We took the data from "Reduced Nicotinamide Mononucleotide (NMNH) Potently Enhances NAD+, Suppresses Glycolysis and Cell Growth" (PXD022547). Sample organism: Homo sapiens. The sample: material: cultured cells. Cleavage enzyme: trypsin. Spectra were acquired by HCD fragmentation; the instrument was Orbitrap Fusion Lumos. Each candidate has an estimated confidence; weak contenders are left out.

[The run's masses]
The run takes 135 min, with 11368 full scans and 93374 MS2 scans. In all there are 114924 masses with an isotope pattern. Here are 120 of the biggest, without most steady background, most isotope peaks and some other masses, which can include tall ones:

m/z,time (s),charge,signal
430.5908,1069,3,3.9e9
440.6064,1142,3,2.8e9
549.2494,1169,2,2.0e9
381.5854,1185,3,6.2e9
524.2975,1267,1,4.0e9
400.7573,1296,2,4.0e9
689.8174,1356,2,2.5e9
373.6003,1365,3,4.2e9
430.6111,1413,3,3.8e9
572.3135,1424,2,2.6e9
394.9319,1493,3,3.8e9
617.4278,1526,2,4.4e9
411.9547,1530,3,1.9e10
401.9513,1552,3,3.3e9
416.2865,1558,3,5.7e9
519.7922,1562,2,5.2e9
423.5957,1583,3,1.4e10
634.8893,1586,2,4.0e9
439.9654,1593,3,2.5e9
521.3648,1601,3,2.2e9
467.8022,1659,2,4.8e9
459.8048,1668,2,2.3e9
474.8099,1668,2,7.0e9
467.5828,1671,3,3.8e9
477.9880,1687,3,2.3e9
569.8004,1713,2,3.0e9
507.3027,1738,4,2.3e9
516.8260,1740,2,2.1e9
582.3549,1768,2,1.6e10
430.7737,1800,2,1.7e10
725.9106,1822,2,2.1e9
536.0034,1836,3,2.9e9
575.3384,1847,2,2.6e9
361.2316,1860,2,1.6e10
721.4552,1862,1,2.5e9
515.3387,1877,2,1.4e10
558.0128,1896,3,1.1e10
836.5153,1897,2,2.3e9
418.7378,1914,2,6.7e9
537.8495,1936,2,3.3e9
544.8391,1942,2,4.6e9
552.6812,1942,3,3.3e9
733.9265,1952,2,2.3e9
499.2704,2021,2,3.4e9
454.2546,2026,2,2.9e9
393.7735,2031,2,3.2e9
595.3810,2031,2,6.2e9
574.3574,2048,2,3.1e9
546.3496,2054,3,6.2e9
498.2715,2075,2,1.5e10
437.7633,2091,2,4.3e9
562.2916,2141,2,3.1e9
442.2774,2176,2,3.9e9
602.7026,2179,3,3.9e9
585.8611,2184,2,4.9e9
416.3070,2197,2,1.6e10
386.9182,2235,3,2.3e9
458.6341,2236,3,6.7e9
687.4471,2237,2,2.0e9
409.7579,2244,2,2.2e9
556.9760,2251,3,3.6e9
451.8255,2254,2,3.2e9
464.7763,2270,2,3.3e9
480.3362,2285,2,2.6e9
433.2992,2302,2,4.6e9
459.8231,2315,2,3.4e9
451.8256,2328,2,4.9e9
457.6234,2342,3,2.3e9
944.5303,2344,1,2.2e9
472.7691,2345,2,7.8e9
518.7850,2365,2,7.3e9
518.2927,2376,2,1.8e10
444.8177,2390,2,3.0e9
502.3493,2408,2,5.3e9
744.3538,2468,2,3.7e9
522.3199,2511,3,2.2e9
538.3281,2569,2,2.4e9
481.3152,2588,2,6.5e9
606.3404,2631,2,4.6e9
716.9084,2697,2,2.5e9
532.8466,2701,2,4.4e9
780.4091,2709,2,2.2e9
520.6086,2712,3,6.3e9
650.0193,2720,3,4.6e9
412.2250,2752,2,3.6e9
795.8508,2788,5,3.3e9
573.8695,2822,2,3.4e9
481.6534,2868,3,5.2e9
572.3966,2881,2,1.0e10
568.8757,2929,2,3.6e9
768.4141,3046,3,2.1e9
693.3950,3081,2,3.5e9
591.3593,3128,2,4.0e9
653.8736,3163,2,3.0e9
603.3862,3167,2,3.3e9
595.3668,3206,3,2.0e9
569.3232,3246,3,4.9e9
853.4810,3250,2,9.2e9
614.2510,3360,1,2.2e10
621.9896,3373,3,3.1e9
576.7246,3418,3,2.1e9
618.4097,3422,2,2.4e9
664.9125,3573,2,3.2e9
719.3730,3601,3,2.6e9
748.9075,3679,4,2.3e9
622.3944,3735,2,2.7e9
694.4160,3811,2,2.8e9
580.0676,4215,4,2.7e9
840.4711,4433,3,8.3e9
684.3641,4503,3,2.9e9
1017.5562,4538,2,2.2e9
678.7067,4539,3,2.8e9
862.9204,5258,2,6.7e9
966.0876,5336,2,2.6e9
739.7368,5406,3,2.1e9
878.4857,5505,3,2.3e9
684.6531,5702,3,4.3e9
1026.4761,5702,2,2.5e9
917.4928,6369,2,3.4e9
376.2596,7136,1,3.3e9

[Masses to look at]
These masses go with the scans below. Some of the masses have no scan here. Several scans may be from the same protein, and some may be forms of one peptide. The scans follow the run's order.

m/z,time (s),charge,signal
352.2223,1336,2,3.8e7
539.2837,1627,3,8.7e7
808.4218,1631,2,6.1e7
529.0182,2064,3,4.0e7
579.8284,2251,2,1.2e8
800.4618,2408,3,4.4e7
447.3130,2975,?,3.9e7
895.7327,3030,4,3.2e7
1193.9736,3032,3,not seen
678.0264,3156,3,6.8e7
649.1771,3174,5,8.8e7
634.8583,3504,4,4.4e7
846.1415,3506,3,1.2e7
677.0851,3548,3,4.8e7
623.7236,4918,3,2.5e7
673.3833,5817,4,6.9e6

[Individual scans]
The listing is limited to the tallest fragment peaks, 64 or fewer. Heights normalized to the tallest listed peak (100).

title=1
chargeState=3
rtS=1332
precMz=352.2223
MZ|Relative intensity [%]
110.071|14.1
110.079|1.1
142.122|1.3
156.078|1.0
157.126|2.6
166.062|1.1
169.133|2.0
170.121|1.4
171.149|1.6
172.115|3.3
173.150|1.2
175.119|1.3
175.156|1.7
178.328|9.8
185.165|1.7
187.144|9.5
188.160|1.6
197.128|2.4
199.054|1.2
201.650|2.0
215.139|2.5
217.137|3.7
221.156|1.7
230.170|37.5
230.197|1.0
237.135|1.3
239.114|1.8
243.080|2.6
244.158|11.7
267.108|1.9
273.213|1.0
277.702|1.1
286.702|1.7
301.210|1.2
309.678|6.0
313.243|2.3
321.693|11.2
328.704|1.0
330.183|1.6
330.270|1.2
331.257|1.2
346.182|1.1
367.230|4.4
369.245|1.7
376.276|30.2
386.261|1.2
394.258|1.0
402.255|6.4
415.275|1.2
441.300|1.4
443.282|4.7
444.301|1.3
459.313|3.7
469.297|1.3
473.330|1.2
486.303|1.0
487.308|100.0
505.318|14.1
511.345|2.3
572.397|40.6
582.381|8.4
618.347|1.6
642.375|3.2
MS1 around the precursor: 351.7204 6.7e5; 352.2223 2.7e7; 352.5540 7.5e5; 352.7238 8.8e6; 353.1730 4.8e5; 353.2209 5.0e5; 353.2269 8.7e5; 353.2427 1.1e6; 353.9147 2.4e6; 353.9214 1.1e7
Peak labels: no ion series assigned
Potential peptides: none found

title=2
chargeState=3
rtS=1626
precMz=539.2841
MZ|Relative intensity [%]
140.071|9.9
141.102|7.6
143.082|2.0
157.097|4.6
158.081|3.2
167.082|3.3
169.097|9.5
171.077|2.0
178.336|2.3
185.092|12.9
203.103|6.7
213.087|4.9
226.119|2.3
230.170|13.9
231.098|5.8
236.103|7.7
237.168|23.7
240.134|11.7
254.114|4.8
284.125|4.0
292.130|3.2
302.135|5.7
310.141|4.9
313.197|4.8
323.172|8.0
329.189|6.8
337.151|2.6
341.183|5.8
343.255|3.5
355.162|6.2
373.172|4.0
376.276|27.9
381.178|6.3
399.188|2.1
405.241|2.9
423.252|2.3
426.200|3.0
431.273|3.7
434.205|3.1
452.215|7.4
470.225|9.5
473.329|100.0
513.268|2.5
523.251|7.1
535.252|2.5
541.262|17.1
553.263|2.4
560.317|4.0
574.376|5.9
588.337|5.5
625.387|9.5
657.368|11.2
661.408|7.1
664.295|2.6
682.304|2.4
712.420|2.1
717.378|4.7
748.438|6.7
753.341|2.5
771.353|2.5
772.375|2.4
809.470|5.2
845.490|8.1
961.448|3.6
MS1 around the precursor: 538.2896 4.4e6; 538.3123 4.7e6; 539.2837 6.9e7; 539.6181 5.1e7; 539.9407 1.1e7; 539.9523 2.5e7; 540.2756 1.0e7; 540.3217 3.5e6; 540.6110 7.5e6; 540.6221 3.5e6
Peak labels:
internal PA-CO: 141.10
internal AA: 143.08
internal PS-CO: 157.10
internal PS-H2O: 167.08
internal PA: 169.10
internal PS: 185.09
a2: 203.10
b2-H2O: 213.09
tag ion: 230.17
b2: 231.10
y2 2+: 237.17
internal PAA: 240.13
internal ATE-H2O: 284.13
internal ATE: 302.14
b3-H2O: 310.14
internal TPAA: 341.18
internal AATE: 373.17
y1: 376.28
b4-H2O: 381.18
b4: 399.19
y6 2+: 423.25
b5-H2O: 452.22
b5: 470.23
y2: 473.33
internal PAATEA: 541.26
b6-H2O: 553.26
y3: 574.38
y4: 661.41
b7-H2O: 682.30
y5: 748.44
b8-H2O: 753.34
b8: 771.35
y6: 845.49
Potential peptides:
- ETPAATEAPSSTPK(tmt) (prob. 99%)
From: Brain acid soluble protein 1 (BASP1, P80723)

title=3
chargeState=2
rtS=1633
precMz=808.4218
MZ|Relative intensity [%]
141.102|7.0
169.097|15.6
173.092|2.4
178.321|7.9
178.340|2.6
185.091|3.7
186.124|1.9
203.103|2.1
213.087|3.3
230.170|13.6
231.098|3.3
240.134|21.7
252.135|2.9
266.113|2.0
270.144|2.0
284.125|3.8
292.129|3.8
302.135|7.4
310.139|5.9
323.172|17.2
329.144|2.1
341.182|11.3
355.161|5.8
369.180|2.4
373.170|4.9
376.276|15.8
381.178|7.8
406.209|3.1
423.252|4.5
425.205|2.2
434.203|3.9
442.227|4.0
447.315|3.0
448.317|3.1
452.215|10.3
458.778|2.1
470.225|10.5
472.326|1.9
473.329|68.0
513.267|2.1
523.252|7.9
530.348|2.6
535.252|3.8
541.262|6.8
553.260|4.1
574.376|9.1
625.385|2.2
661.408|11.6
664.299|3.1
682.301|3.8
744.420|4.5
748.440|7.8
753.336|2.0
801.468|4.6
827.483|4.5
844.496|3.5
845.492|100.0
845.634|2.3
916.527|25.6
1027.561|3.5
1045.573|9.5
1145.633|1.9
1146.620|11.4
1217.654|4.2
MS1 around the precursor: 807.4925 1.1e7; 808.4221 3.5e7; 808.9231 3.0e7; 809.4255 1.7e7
The same neutral mass as scan 2, in a different charge state and at about the same time. Recurring here: that scan's b2, b5, y1, y2, y3, y4, y5 and y6.
Peak labels:
internal PA-CO: 141.10
internal PA: 169.10
internal AT: 173.09
internal PS: 185.09
a2: 203.10
b2-H2O: 213.09
tag ion: 230.17
b2: 231.10
internal PAA: 240.13
internal TPA-H2O: 252.14
internal TPA: 270.14
internal ATE-H2O: 284.13
internal ATE: 302.14
b3-H2O: 310.14
internal TPAA: 341.18
internal AATE: 373.17
y1: 376.28
b4-H2O: 381.18
a5: 442.23
b5-H2O: 452.22
b5: 470.23
y2: 473.33
internal PAATEA: 541.26
b6-H2O: 553.26
y3: 574.38
y4: 661.41
b7-H2O: 682.30
y5: 748.44
b8-H2O: 753.34
y6-H2O: 827.48
y6: 845.49
y7: 916.53
y8-H2O: 1027.56
y8: 1045.57
y9: 1146.62
y10: 1217.65
Potential peptides:
- ETPAATEAPSSTPK(tmt) (prob. 99%)
From: Brain acid soluble protein 1 (BASP1, P80723)

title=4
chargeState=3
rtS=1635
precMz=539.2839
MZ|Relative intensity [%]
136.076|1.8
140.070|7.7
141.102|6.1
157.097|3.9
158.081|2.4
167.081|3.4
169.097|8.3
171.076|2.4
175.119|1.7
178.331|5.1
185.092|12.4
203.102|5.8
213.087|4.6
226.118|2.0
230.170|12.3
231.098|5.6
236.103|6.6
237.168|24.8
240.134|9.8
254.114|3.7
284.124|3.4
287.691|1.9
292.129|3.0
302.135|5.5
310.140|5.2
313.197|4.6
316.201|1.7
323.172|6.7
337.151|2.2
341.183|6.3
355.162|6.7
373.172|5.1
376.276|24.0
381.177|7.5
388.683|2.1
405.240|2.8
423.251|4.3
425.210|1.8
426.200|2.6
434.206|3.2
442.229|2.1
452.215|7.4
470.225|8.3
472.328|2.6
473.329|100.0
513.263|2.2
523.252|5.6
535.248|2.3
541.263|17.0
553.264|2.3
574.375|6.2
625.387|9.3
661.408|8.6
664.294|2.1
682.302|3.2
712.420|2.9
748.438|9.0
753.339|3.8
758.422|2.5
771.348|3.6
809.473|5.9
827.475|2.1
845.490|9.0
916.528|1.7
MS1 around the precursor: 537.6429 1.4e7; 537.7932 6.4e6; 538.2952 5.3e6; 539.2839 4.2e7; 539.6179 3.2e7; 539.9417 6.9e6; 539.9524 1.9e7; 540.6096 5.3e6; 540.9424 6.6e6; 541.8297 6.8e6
Same precursor as scan 2 and at about the same time. The peaks in common include scan 2's y1, y2, y2 2+, y3, y4, y5, y6 and y6 2+.
Peak labels:
internal PA-CO: 141.10
internal PS-CO: 157.10
internal PS-H2O: 167.08
internal PA: 169.10
internal PS: 185.09
a2: 203.10
b2-H2O: 213.09
tag ion: 230.17
b2: 231.10
y2 2+: 237.17
internal PAA: 240.13
internal ATE-H2O: 284.12
y3 2+: 287.69
internal ATE: 302.14
b3-H2O: 310.14
internal TPAA: 341.18
internal AATE: 373.17
y1: 376.28
b4-H2O: 381.18
y6 2+: 423.25
a5: 442.23
b5-H2O: 452.22
b5: 470.23
y2: 473.33
internal PAATEA: 541.26
b6-H2O: 553.26
y3: 574.38
y4: 661.41
b7-H2O: 682.30
y5: 748.44
b8-H2O: 753.34
b8: 771.35
y6-H2O: 827.48
y6: 845.49
y7: 916.53
Potential peptides:
- ETPAATEAPSSTPK(tmt) (prob. 99%)
From: Brain acid soluble protein 1 (BASP1, P80723)

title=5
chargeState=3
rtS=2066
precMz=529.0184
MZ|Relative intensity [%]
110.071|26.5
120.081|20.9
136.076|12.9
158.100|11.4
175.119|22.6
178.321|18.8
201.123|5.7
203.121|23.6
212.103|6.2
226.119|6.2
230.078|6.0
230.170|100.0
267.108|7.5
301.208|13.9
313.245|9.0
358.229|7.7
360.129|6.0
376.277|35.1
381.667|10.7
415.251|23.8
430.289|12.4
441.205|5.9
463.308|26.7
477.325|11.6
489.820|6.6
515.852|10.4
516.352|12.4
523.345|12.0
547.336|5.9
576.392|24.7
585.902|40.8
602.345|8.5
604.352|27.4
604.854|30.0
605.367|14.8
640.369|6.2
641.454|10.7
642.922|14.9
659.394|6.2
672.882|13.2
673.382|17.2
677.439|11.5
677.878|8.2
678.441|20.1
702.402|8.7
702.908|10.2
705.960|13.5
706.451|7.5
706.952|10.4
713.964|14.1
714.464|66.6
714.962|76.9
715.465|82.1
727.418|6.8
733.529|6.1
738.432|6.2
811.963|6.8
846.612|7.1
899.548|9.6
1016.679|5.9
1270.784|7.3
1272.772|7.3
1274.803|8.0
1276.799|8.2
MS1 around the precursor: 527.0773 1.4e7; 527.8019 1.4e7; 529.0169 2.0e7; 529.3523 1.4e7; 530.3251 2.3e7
Peak labels:
tag ion: 230.17
b1: 301.21
y1: 376.28
b2: 415.25
precursor-NH3 3+: 523.35
y6 2+: 585.90
b4: 640.37
y7 2+: 642.92
y2: 733.53
y3: 846.61
Potential peptides:
- (tmt)-ANPQVLK(tmt)K(tmt) (prob. 90%)
From: Isoform Gamma-1 of Serine/threonine-protein phosphatase 2A 56 kDa regulatory subunit gamma isoform (PPP2R5C, Q13362-2)

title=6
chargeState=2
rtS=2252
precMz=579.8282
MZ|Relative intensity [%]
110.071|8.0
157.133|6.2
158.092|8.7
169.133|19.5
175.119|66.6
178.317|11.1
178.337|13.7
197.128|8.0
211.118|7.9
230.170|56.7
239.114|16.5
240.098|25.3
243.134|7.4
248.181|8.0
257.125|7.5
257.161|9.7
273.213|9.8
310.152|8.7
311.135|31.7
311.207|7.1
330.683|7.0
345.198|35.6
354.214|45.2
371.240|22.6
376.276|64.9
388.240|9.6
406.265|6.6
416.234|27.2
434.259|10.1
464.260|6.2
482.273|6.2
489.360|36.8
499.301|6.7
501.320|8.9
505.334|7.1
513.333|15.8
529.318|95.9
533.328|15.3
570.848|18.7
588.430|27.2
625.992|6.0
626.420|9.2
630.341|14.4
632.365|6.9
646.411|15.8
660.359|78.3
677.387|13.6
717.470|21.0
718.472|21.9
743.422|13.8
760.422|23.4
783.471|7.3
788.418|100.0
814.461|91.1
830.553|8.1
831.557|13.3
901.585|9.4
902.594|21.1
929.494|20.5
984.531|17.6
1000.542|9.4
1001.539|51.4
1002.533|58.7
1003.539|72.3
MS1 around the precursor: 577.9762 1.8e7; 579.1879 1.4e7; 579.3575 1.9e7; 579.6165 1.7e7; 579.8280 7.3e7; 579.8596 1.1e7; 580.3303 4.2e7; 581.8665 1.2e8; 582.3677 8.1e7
Peak labels:
y1-NH3: 158.09
internal PV-CO: 169.13
y1: 175.12
internal PV: 197.13
tag ion: 230.17
y2-NH3: 257.16
b1: 345.20
y3-NH3: 354.21
y3: 371.24
a2: 388.24
b2: 416.23
y4-NH3: 482.27
y4: 499.30
a3: 501.32
b3: 529.32
y5: 630.34
a4: 632.37
b4: 660.36
y6: 743.42
a5: 760.42
b5: 788.42
y7: 814.46
b7: 984.53
Potential peptides:
- (tmt)-DALMQPVR (prob. 99%)
From: Vacuolar protein sorting-associated protein 4B (VPS4B, O75351)

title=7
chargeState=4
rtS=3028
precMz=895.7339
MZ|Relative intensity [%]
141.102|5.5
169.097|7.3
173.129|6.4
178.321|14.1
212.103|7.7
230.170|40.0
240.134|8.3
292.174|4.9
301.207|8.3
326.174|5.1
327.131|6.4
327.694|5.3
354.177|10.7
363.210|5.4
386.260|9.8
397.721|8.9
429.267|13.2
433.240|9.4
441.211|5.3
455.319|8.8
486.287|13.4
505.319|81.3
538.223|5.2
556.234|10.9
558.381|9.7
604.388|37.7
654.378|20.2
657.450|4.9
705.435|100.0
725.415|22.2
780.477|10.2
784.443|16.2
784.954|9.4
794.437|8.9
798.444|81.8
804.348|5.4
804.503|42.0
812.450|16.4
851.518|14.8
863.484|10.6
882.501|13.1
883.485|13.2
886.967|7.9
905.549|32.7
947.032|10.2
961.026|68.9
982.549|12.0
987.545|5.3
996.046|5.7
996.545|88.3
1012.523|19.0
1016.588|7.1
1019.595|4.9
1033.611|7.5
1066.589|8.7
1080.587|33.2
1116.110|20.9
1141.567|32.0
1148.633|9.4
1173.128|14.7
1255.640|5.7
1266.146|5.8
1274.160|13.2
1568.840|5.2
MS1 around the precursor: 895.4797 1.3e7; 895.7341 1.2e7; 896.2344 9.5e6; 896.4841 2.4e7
Peak labels:
internal PA-CO: 141.10
internal PA: 169.10
tag ion: 230.17
internal PAA: 240.13
b1: 301.21
internal PVE: 326.17
internal QGPA: 354.18
b2: 429.27
internal PAANS: 441.21
internal PK(tmt): 455.32
b3: 486.29
y2: 505.32
internal PAANSD: 556.23
internal TVK(tmt): 558.38
y3: 604.39
b5: 654.38
internal VTVK(tmt): 657.45
y4: 705.44
b6: 725.42
internal PK(tmt)PVE: 780.48
b7-H2O: 794.44
b12 2+: 798.44
y5: 804.50
b7: 812.45
internal PK(tmt)PVEA: 851.52
b8: 883.49
y6: 905.55
b15 2+: 961.03
b16-H2O 2+: 987.55
b16 2+: 996.55
b9: 1012.52
y7-NH3: 1016.59
y7: 1033.61
b18 2+: 1080.59
b19 2+: 1116.11
b10: 1141.57
y8: 1148.63
b20 2+: 1173.13
b22 2+: 1274.16
Potential peptides:
- (tmt)-AQGPAASAEEPK(tmt)PVEAPAANSDQTVTVK(tmt)E (prob. 99%)
From: Brain acid soluble protein 1 (BASP1, P80723)

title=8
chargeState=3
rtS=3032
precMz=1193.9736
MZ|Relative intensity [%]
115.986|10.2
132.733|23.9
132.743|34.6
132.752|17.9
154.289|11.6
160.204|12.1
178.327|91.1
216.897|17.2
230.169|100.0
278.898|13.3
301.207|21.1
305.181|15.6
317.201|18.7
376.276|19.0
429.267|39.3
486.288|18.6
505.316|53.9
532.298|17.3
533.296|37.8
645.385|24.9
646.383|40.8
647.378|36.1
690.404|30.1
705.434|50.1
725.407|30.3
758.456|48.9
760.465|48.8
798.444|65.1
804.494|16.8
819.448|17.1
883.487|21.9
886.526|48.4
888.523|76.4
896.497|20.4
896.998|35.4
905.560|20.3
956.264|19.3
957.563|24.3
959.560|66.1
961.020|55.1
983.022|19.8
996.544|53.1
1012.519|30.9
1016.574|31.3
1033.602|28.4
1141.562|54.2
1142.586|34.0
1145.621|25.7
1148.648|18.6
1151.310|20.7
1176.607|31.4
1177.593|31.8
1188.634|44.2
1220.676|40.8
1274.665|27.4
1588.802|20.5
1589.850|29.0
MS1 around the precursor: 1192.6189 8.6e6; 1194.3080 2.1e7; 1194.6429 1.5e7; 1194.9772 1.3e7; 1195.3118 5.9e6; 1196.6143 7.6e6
Same neutral mass as scan 7, at another charge and at about the same time. Shared peaks include scan 7's b15 2+, b16 2+, y2, y4, y5, y6, y7 and y8.
Peak labels:
tag ion: 230.17
b1: 301.21
b2: 429.27
b3: 486.29
y2: 505.32
y4: 705.43
b6: 725.41
b12 2+: 798.44
y5: 804.49
b8: 883.49
y6-NH3: 888.52
b14 2+: 896.50
b14 2+ iso1: 897.00
y6: 905.56
b15 2+: 961.02
b16 2+: 996.54
b9: 1012.52
y7-NH3: 1016.57
y7: 1033.60
b10: 1141.56
y8: 1148.65
Potential peptides:
- (tmt)-AQGPAASAEEPK(tmt)PVEAPAANSDQTVTVK(tmt)E (prob. 99%)
From: Brain acid soluble protein 1 (BASP1, P80723)

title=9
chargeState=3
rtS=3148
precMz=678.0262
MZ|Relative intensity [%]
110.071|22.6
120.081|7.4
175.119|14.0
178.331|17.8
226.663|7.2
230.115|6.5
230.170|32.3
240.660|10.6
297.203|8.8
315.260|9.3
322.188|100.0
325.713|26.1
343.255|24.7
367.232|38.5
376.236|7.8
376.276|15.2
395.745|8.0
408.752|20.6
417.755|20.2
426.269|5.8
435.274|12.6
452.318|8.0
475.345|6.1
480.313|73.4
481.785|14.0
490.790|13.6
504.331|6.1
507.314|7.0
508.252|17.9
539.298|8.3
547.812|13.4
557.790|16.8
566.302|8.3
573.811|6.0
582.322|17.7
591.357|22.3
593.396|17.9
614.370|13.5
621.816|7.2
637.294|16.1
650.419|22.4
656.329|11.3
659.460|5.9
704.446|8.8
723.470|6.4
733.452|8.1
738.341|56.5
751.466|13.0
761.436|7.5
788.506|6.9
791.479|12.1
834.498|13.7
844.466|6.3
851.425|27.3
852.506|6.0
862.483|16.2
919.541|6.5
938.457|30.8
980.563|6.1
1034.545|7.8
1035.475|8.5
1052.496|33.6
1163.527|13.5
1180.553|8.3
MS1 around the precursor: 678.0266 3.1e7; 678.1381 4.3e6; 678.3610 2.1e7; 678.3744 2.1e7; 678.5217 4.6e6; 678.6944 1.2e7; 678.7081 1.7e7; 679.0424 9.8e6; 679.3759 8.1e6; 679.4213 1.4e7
Peak labels:
imm. H: 110.07
imm. F: 120.08
y1: 175.12
internal TQ: 230.12
tag ion: 230.17
b2 2+: 240.66
b3 2+: 297.20
a1: 315.26
y2: 322.19
b4 2+: 325.71
b1: 343.26
b5-H2O 2+: 367.23
b5 2+: 376.24
b6-H2O 2+: 417.76
a2: 452.32
b2: 480.31
b7-H2O 2+: 481.79
b7 2+: 490.79
y4: 508.25
b8-NH3 2+: 539.30
b8 2+: 547.81
b9-H2O 2+: 582.32
b3: 593.40
y5: 637.29
b4: 650.42
a5: 723.47
b5-H2O: 733.45
y6: 738.34
b5: 751.47
b6-H2O: 834.50
y7: 851.43
b6: 852.51
y8: 938.46
b7: 980.56
y9-NH3: 1035.48
y9: 1052.50
y10-NH3: 1163.53
y10: 1180.55
Potential peptides:
- (tmt)-LHLGTTQNSLTEADFR (prob. 99%)
From: Vacuolar protein sorting-associated protein 4B (VPS4B, O75351)

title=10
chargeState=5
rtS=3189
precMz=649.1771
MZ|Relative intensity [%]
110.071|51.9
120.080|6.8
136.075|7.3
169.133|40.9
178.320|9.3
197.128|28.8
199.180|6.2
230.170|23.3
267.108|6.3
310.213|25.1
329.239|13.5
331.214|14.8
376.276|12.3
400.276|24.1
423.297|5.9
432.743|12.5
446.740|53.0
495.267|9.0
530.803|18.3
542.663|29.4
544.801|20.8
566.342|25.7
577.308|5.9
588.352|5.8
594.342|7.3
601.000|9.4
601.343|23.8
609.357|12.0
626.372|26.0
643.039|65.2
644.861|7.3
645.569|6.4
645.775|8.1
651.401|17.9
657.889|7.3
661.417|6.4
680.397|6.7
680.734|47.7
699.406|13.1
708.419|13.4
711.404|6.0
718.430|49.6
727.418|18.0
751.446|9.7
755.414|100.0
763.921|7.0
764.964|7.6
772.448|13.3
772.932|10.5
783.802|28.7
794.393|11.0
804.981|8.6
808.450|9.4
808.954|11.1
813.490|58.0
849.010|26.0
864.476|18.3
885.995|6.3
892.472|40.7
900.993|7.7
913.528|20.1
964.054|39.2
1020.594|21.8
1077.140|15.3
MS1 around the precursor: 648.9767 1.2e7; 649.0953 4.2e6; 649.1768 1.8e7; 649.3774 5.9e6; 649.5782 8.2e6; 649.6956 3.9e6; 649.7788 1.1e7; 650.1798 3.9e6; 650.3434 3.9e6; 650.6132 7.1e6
Peak labels:
imm. H: 110.07
tag ion: 230.17
b1: 329.24
y3 2+: 331.21
y1: 376.28
b2: 400.28
b6 2+: 446.74
b7 2+: 495.27
b4: 626.37
precursor-H2O 5+: 645.57
precursor-NH3 5+: 645.78
y3: 661.42
a5: 727.42
b5: 755.41
a6: 864.48
b6: 892.47
Potential peptides:
- (tmt)-VAPEEHPTLLTEAPLNPK(tmt)ANREK(tmt) (prob. 90%)
From: Actin, alpha skeletal muscle (ACTA1, P68133) (or a close relative)

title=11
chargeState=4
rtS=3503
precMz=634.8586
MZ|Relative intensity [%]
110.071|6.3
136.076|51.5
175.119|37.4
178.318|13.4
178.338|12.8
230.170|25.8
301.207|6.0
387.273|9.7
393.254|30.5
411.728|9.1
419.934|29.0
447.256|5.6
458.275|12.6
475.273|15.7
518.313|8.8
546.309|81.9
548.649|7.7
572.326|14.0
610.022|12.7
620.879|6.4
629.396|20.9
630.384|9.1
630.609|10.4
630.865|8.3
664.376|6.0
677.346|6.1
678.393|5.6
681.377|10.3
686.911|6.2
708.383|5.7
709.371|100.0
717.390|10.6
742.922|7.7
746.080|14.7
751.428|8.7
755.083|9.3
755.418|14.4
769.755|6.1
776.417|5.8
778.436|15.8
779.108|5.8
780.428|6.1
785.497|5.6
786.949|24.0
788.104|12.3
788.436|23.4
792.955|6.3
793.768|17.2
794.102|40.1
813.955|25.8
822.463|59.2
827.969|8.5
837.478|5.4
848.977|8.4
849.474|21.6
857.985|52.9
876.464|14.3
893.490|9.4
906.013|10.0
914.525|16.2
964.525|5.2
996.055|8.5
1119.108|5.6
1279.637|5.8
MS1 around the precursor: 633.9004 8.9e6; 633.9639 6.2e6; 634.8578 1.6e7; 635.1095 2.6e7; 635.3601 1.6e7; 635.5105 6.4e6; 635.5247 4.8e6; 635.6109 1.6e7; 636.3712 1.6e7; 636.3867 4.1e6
Peak labels:
imm. Y: 136.08
y1: 175.12
tag ion: 230.17
b1: 301.21
y3: 387.27
y6 2+: 393.25
y8 3+: 419.93
y9 3+: 458.28
b3: 475.27
a4: 518.31
b4: 546.31
y12 3+: 548.65
y13 3+: 572.33
y14 3+: 610.02
y8-NH3 2+: 620.88
y5: 629.40
precursor-NH3 4+: 630.61
precursor-NH3 4+ iso1: 630.87
y15 3+: 664.38
y9-NH3 2+: 678.39
a5: 681.38
y9 2+: 686.91
b5: 709.37
b16 3+: 717.39
y10-NH3 2+: 742.92
y18 3+: 746.08
y10 2+: 751.43
b17 3+: 755.08
b17 3+ iso1: 755.42
y11-NH3 2+: 778.44
y6: 785.50
y11 2+: 786.95
b18 3+: 788.10
b18 3+ iso1: 788.44
y12-NH3 2+: 813.96
b6: 822.46
y13-H2O 2+: 848.98
y13-NH3 2+: 849.47
y13 2+: 857.99
b13 2+: 876.46
b7: 893.49
y14-NH3 2+: 906.01
y14 2+: 914.53
b8: 964.53
y15 2+: 996.06
b11: 1279.64
Potential peptides:
- (tmt)-ASSAYLAAAEDK(tmt)DRLELVR (prob. 99%)
From: TBC1 domain family member 2A (TBC1D2, Q9BYX2)

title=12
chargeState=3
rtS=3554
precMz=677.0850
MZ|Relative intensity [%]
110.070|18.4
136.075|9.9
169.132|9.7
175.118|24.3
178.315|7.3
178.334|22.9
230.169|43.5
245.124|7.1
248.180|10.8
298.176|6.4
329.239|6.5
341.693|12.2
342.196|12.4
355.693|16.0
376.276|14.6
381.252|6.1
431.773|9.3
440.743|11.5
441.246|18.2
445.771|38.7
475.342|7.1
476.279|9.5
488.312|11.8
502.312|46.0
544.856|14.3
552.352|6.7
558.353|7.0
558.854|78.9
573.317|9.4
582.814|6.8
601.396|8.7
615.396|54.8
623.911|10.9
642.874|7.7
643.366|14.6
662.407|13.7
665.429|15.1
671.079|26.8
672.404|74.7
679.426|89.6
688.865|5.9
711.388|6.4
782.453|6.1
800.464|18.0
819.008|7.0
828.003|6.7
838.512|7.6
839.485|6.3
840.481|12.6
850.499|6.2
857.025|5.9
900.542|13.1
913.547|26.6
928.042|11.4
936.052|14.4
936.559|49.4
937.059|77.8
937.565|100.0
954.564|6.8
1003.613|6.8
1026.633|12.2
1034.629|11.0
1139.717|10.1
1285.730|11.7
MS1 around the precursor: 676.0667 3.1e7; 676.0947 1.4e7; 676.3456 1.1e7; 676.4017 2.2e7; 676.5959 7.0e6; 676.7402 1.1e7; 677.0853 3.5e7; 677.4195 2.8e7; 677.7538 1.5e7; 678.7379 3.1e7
Peak labels:
y1: 175.12
tag ion: 230.17
y2-NH3: 245.12
internal PVT: 298.18
b3 2+: 381.25
b4 2+: 445.77
y4: 476.28
b5 2+: 502.31
b6 2+: 558.85
b7 2+: 615.40
precursor-H2O 3+: 671.08
y6: 672.40
b8 2+: 679.43
y7-H2O: 782.45
y7: 800.46
b11-H2O 2+: 819.01
b11 2+: 828.00
y13 2+: 857.03
y8: 913.55
b5: 1003.61
y9: 1026.63
y10: 1139.72
Potential peptides:
- (tmt)-SSK(tmt)ELLLQPVTISR (prob. 99%)
From: Actin-related protein 2/3 complex subunit 4 (ARPC4, P59998)

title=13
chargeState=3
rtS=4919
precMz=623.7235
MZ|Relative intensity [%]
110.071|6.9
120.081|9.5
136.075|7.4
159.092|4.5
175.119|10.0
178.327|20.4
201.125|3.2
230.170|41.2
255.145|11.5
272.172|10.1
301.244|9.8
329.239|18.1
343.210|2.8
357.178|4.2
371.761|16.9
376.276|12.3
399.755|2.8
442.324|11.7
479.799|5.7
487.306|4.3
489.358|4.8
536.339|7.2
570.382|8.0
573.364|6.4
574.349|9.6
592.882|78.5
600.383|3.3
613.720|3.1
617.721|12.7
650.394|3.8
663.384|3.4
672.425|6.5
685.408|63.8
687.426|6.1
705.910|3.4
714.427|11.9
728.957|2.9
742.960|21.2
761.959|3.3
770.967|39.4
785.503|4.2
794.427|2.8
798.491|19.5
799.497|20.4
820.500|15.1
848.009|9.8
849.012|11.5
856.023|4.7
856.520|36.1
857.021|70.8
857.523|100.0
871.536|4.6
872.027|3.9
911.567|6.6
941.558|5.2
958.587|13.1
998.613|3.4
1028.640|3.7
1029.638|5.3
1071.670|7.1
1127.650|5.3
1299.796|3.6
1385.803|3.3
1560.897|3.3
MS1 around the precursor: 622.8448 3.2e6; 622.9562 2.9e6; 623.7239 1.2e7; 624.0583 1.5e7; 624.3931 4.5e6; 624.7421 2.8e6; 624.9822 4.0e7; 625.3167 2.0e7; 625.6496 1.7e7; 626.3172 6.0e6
Peak labels:
y1: 175.12
internal LS: 201.13
tag ion: 230.17
y2-NH3: 255.15
y2: 272.17
a1: 301.24
b1: 329.24
internal LQD: 357.18
y4 2+: 371.76
b2: 442.32
y6 2+: 479.80
internal EK(tmt): 487.31
y7 2+: 536.34
b3: 570.38
y8 2+: 592.88
precursor-H2O 3+: 617.72
y9 2+: 650.39
b4: 685.41
internal LSEK(tmt): 687.43
y10-NH3 2+: 705.91
y10 2+: 714.43
b9 2+: 742.96
y11-H2O 2+: 761.96
y11 2+: 770.97
b5: 798.49
b10 2+: 799.50
b6: 911.57
y6-NH3: 941.56
y6: 958.59
b7: 998.61
y7: 1071.67
b8: 1127.65
y9: 1299.80
Potential peptides:
- (tmt)-VLQDLLSEK(tmt)LPR (prob. 99%)
From: TBC1 domain family member 2A (TBC1D2, Q9BYX2)

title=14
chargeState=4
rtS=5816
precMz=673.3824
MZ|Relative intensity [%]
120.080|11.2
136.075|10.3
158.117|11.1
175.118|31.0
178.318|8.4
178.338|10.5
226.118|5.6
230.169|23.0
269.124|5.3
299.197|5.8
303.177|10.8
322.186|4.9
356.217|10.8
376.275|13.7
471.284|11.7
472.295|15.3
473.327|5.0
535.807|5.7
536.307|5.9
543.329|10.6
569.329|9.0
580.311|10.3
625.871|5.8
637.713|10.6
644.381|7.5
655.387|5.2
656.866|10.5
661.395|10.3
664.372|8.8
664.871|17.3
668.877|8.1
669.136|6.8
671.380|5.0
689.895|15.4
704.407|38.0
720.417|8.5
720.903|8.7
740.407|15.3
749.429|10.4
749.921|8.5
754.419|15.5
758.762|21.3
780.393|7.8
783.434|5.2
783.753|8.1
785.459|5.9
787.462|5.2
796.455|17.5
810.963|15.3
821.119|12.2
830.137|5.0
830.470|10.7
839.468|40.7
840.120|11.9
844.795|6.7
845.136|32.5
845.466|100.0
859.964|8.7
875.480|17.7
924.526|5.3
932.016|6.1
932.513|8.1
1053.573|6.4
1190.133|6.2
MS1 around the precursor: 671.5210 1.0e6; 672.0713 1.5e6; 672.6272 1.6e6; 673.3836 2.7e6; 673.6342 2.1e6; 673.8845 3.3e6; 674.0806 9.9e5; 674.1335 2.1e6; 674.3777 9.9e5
Peak labels:
imm. Y: 136.08
y1: 175.12
tag ion: 230.17
b6 2+: 471.28
b2: 472.30
b7 2+: 535.81
b7 2+ iso1: 536.31
b3: 543.33
y7 2+: 569.33
y4: 580.31
y8 2+: 625.87
b12 3+: 637.71
b9 2+: 656.87
b13 3+: 661.40
precursor-H2O 4+: 668.88
precursor-NH3 4+: 669.14
y9 2+: 689.90
b14 3+: 704.41
b10 2+: 720.90
y16 3+: 740.41
y10 2+: 754.42
b15 3+: 758.76
y6: 780.39
y17 3+: 783.43
b5: 785.46
b16 3+: 796.46
y11 2+: 810.96
b17 3+: 839.47
y12 2+: 875.48
b6-NH3: 924.53
b7-NH3: 1053.57
Potential peptides:
- (tmt)-LEAELRELEQLK(tmt)AEYLER (prob. 99%)
From: TBC1 domain family member 2A (TBC1D2, Q9BYX2)

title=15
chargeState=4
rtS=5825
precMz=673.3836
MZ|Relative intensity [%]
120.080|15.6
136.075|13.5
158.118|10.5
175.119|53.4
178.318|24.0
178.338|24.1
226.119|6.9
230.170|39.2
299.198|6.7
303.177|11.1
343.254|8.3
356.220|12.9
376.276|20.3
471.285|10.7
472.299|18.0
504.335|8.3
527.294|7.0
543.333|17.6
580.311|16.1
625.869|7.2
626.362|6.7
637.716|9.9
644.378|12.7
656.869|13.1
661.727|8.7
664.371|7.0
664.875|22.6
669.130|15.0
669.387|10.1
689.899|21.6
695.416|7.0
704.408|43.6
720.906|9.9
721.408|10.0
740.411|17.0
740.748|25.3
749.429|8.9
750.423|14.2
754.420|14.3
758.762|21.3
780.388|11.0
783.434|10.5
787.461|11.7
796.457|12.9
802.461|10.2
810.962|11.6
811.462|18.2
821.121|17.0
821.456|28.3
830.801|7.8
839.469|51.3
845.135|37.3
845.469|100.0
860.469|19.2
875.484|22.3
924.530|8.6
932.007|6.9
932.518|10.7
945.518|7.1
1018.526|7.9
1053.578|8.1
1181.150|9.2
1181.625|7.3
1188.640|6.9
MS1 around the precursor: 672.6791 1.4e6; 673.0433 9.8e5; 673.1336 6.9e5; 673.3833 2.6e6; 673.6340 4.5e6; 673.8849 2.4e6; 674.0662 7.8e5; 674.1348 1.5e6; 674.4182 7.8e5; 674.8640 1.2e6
The same precursor as scan 14 and at about the same time. Recurring here: that scan's y6, y8 2+, y9 2+, y10 2+, y11 2+, y12 2+, y16 3+ and y17 3+.
Peak labels:
imm. Y: 136.08
y1: 175.12
tag ion: 230.17
b1: 343.25
b6 2+: 471.29
b2: 472.30
b7-NH3 2+: 527.29
b3: 543.33
y4: 580.31
y8 2+: 625.87
b12 3+: 637.72
b9 2+: 656.87
precursor-NH3 4+: 669.13
precursor-NH3 4+ iso1: 669.39
y9 2+: 689.90
b14 3+: 704.41
internal K(tmt)AEY: 721.41
y16 3+: 740.41
y16 3+ iso1: 740.75
y10 2+: 754.42
b15 3+: 758.76
y6: 780.39
y17 3+: 783.43
b16 3+: 796.46
y11 2+: 810.96
y11 2+ iso1: 811.46
b17 3+: 839.47
y12 2+: 875.48
b6-NH3: 924.53
b7-NH3: 1053.58
Potential peptides:
- (tmt)-LEAELRELEQLK(tmt)AEYLER (prob. 99%)
From: TBC1 domain family member 2A (TBC1D2, Q9BYX2)

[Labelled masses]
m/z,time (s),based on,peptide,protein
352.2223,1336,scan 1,unknown,-
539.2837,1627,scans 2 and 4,ETPAATEAPSSTPK(tmt),BASP1
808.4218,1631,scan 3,ETPAATEAPSSTPK(tmt),BASP1
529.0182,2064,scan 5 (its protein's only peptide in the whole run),(tmt)-ANPQVLK(tmt)K(tmt),PPP2R5C (rests on one peptide)
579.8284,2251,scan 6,(tmt)-DALMQPVR,VPS4B
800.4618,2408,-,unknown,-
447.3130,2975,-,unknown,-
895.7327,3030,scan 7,(tmt)-AQGPAASAEEPK(tmt)PVEAPAANSDQTVTVK(tmt)E,BASP1
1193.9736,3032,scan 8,(tmt)-AQGPAASAEEPK(tmt)PVEAPAANSDQTVTVK(tmt)E,BASP1
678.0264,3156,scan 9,(tmt)-LHLGTTQNSLTEADFR,VPS4B
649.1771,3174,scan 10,(tmt)-VAPEEHPTLLTEAPLNPK(tmt)ANREK(tmt),ACTA1 (or a close relative)
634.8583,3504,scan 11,(tmt)-ASSAYLAAAEDK(tmt)DRLELVR,TBC1D2
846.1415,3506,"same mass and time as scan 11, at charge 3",(tmt)-ASSAYLAAAEDK(tmt)DRLELVR,TBC1D2
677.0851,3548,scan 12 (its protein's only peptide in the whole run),(tmt)-SSK(tmt)ELLLQPVTISR,ARPC4 (rests on one peptide)
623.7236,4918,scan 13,(tmt)-VLQDLLSEK(tmt)LPR,TBC1D2
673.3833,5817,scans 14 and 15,(tmt)-LEAELRELEQLK(tmt)AEYLER,TBC1D2

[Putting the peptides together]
- Scans 2, 3, 4, 7 and 8: 2 peptides of Brain acid soluble protein 1 (BASP1, P80723). These scans cover residues 185-227 of its 227 residues.
- Scans 6 and 9: 2 peptides of Vacuolar protein sorting-associated protein 4B (VPS4B, O75351). These scans cover residues 312-327 and 347-354 of its 444 residues.
- Scans 11, 13, 14 and 15: 3 peptides of TBC1 domain family member 2A (TBC1D2, Q9BYX2). These scans cover residues 345-363, 762-773 and 889-906 of its 928 residues.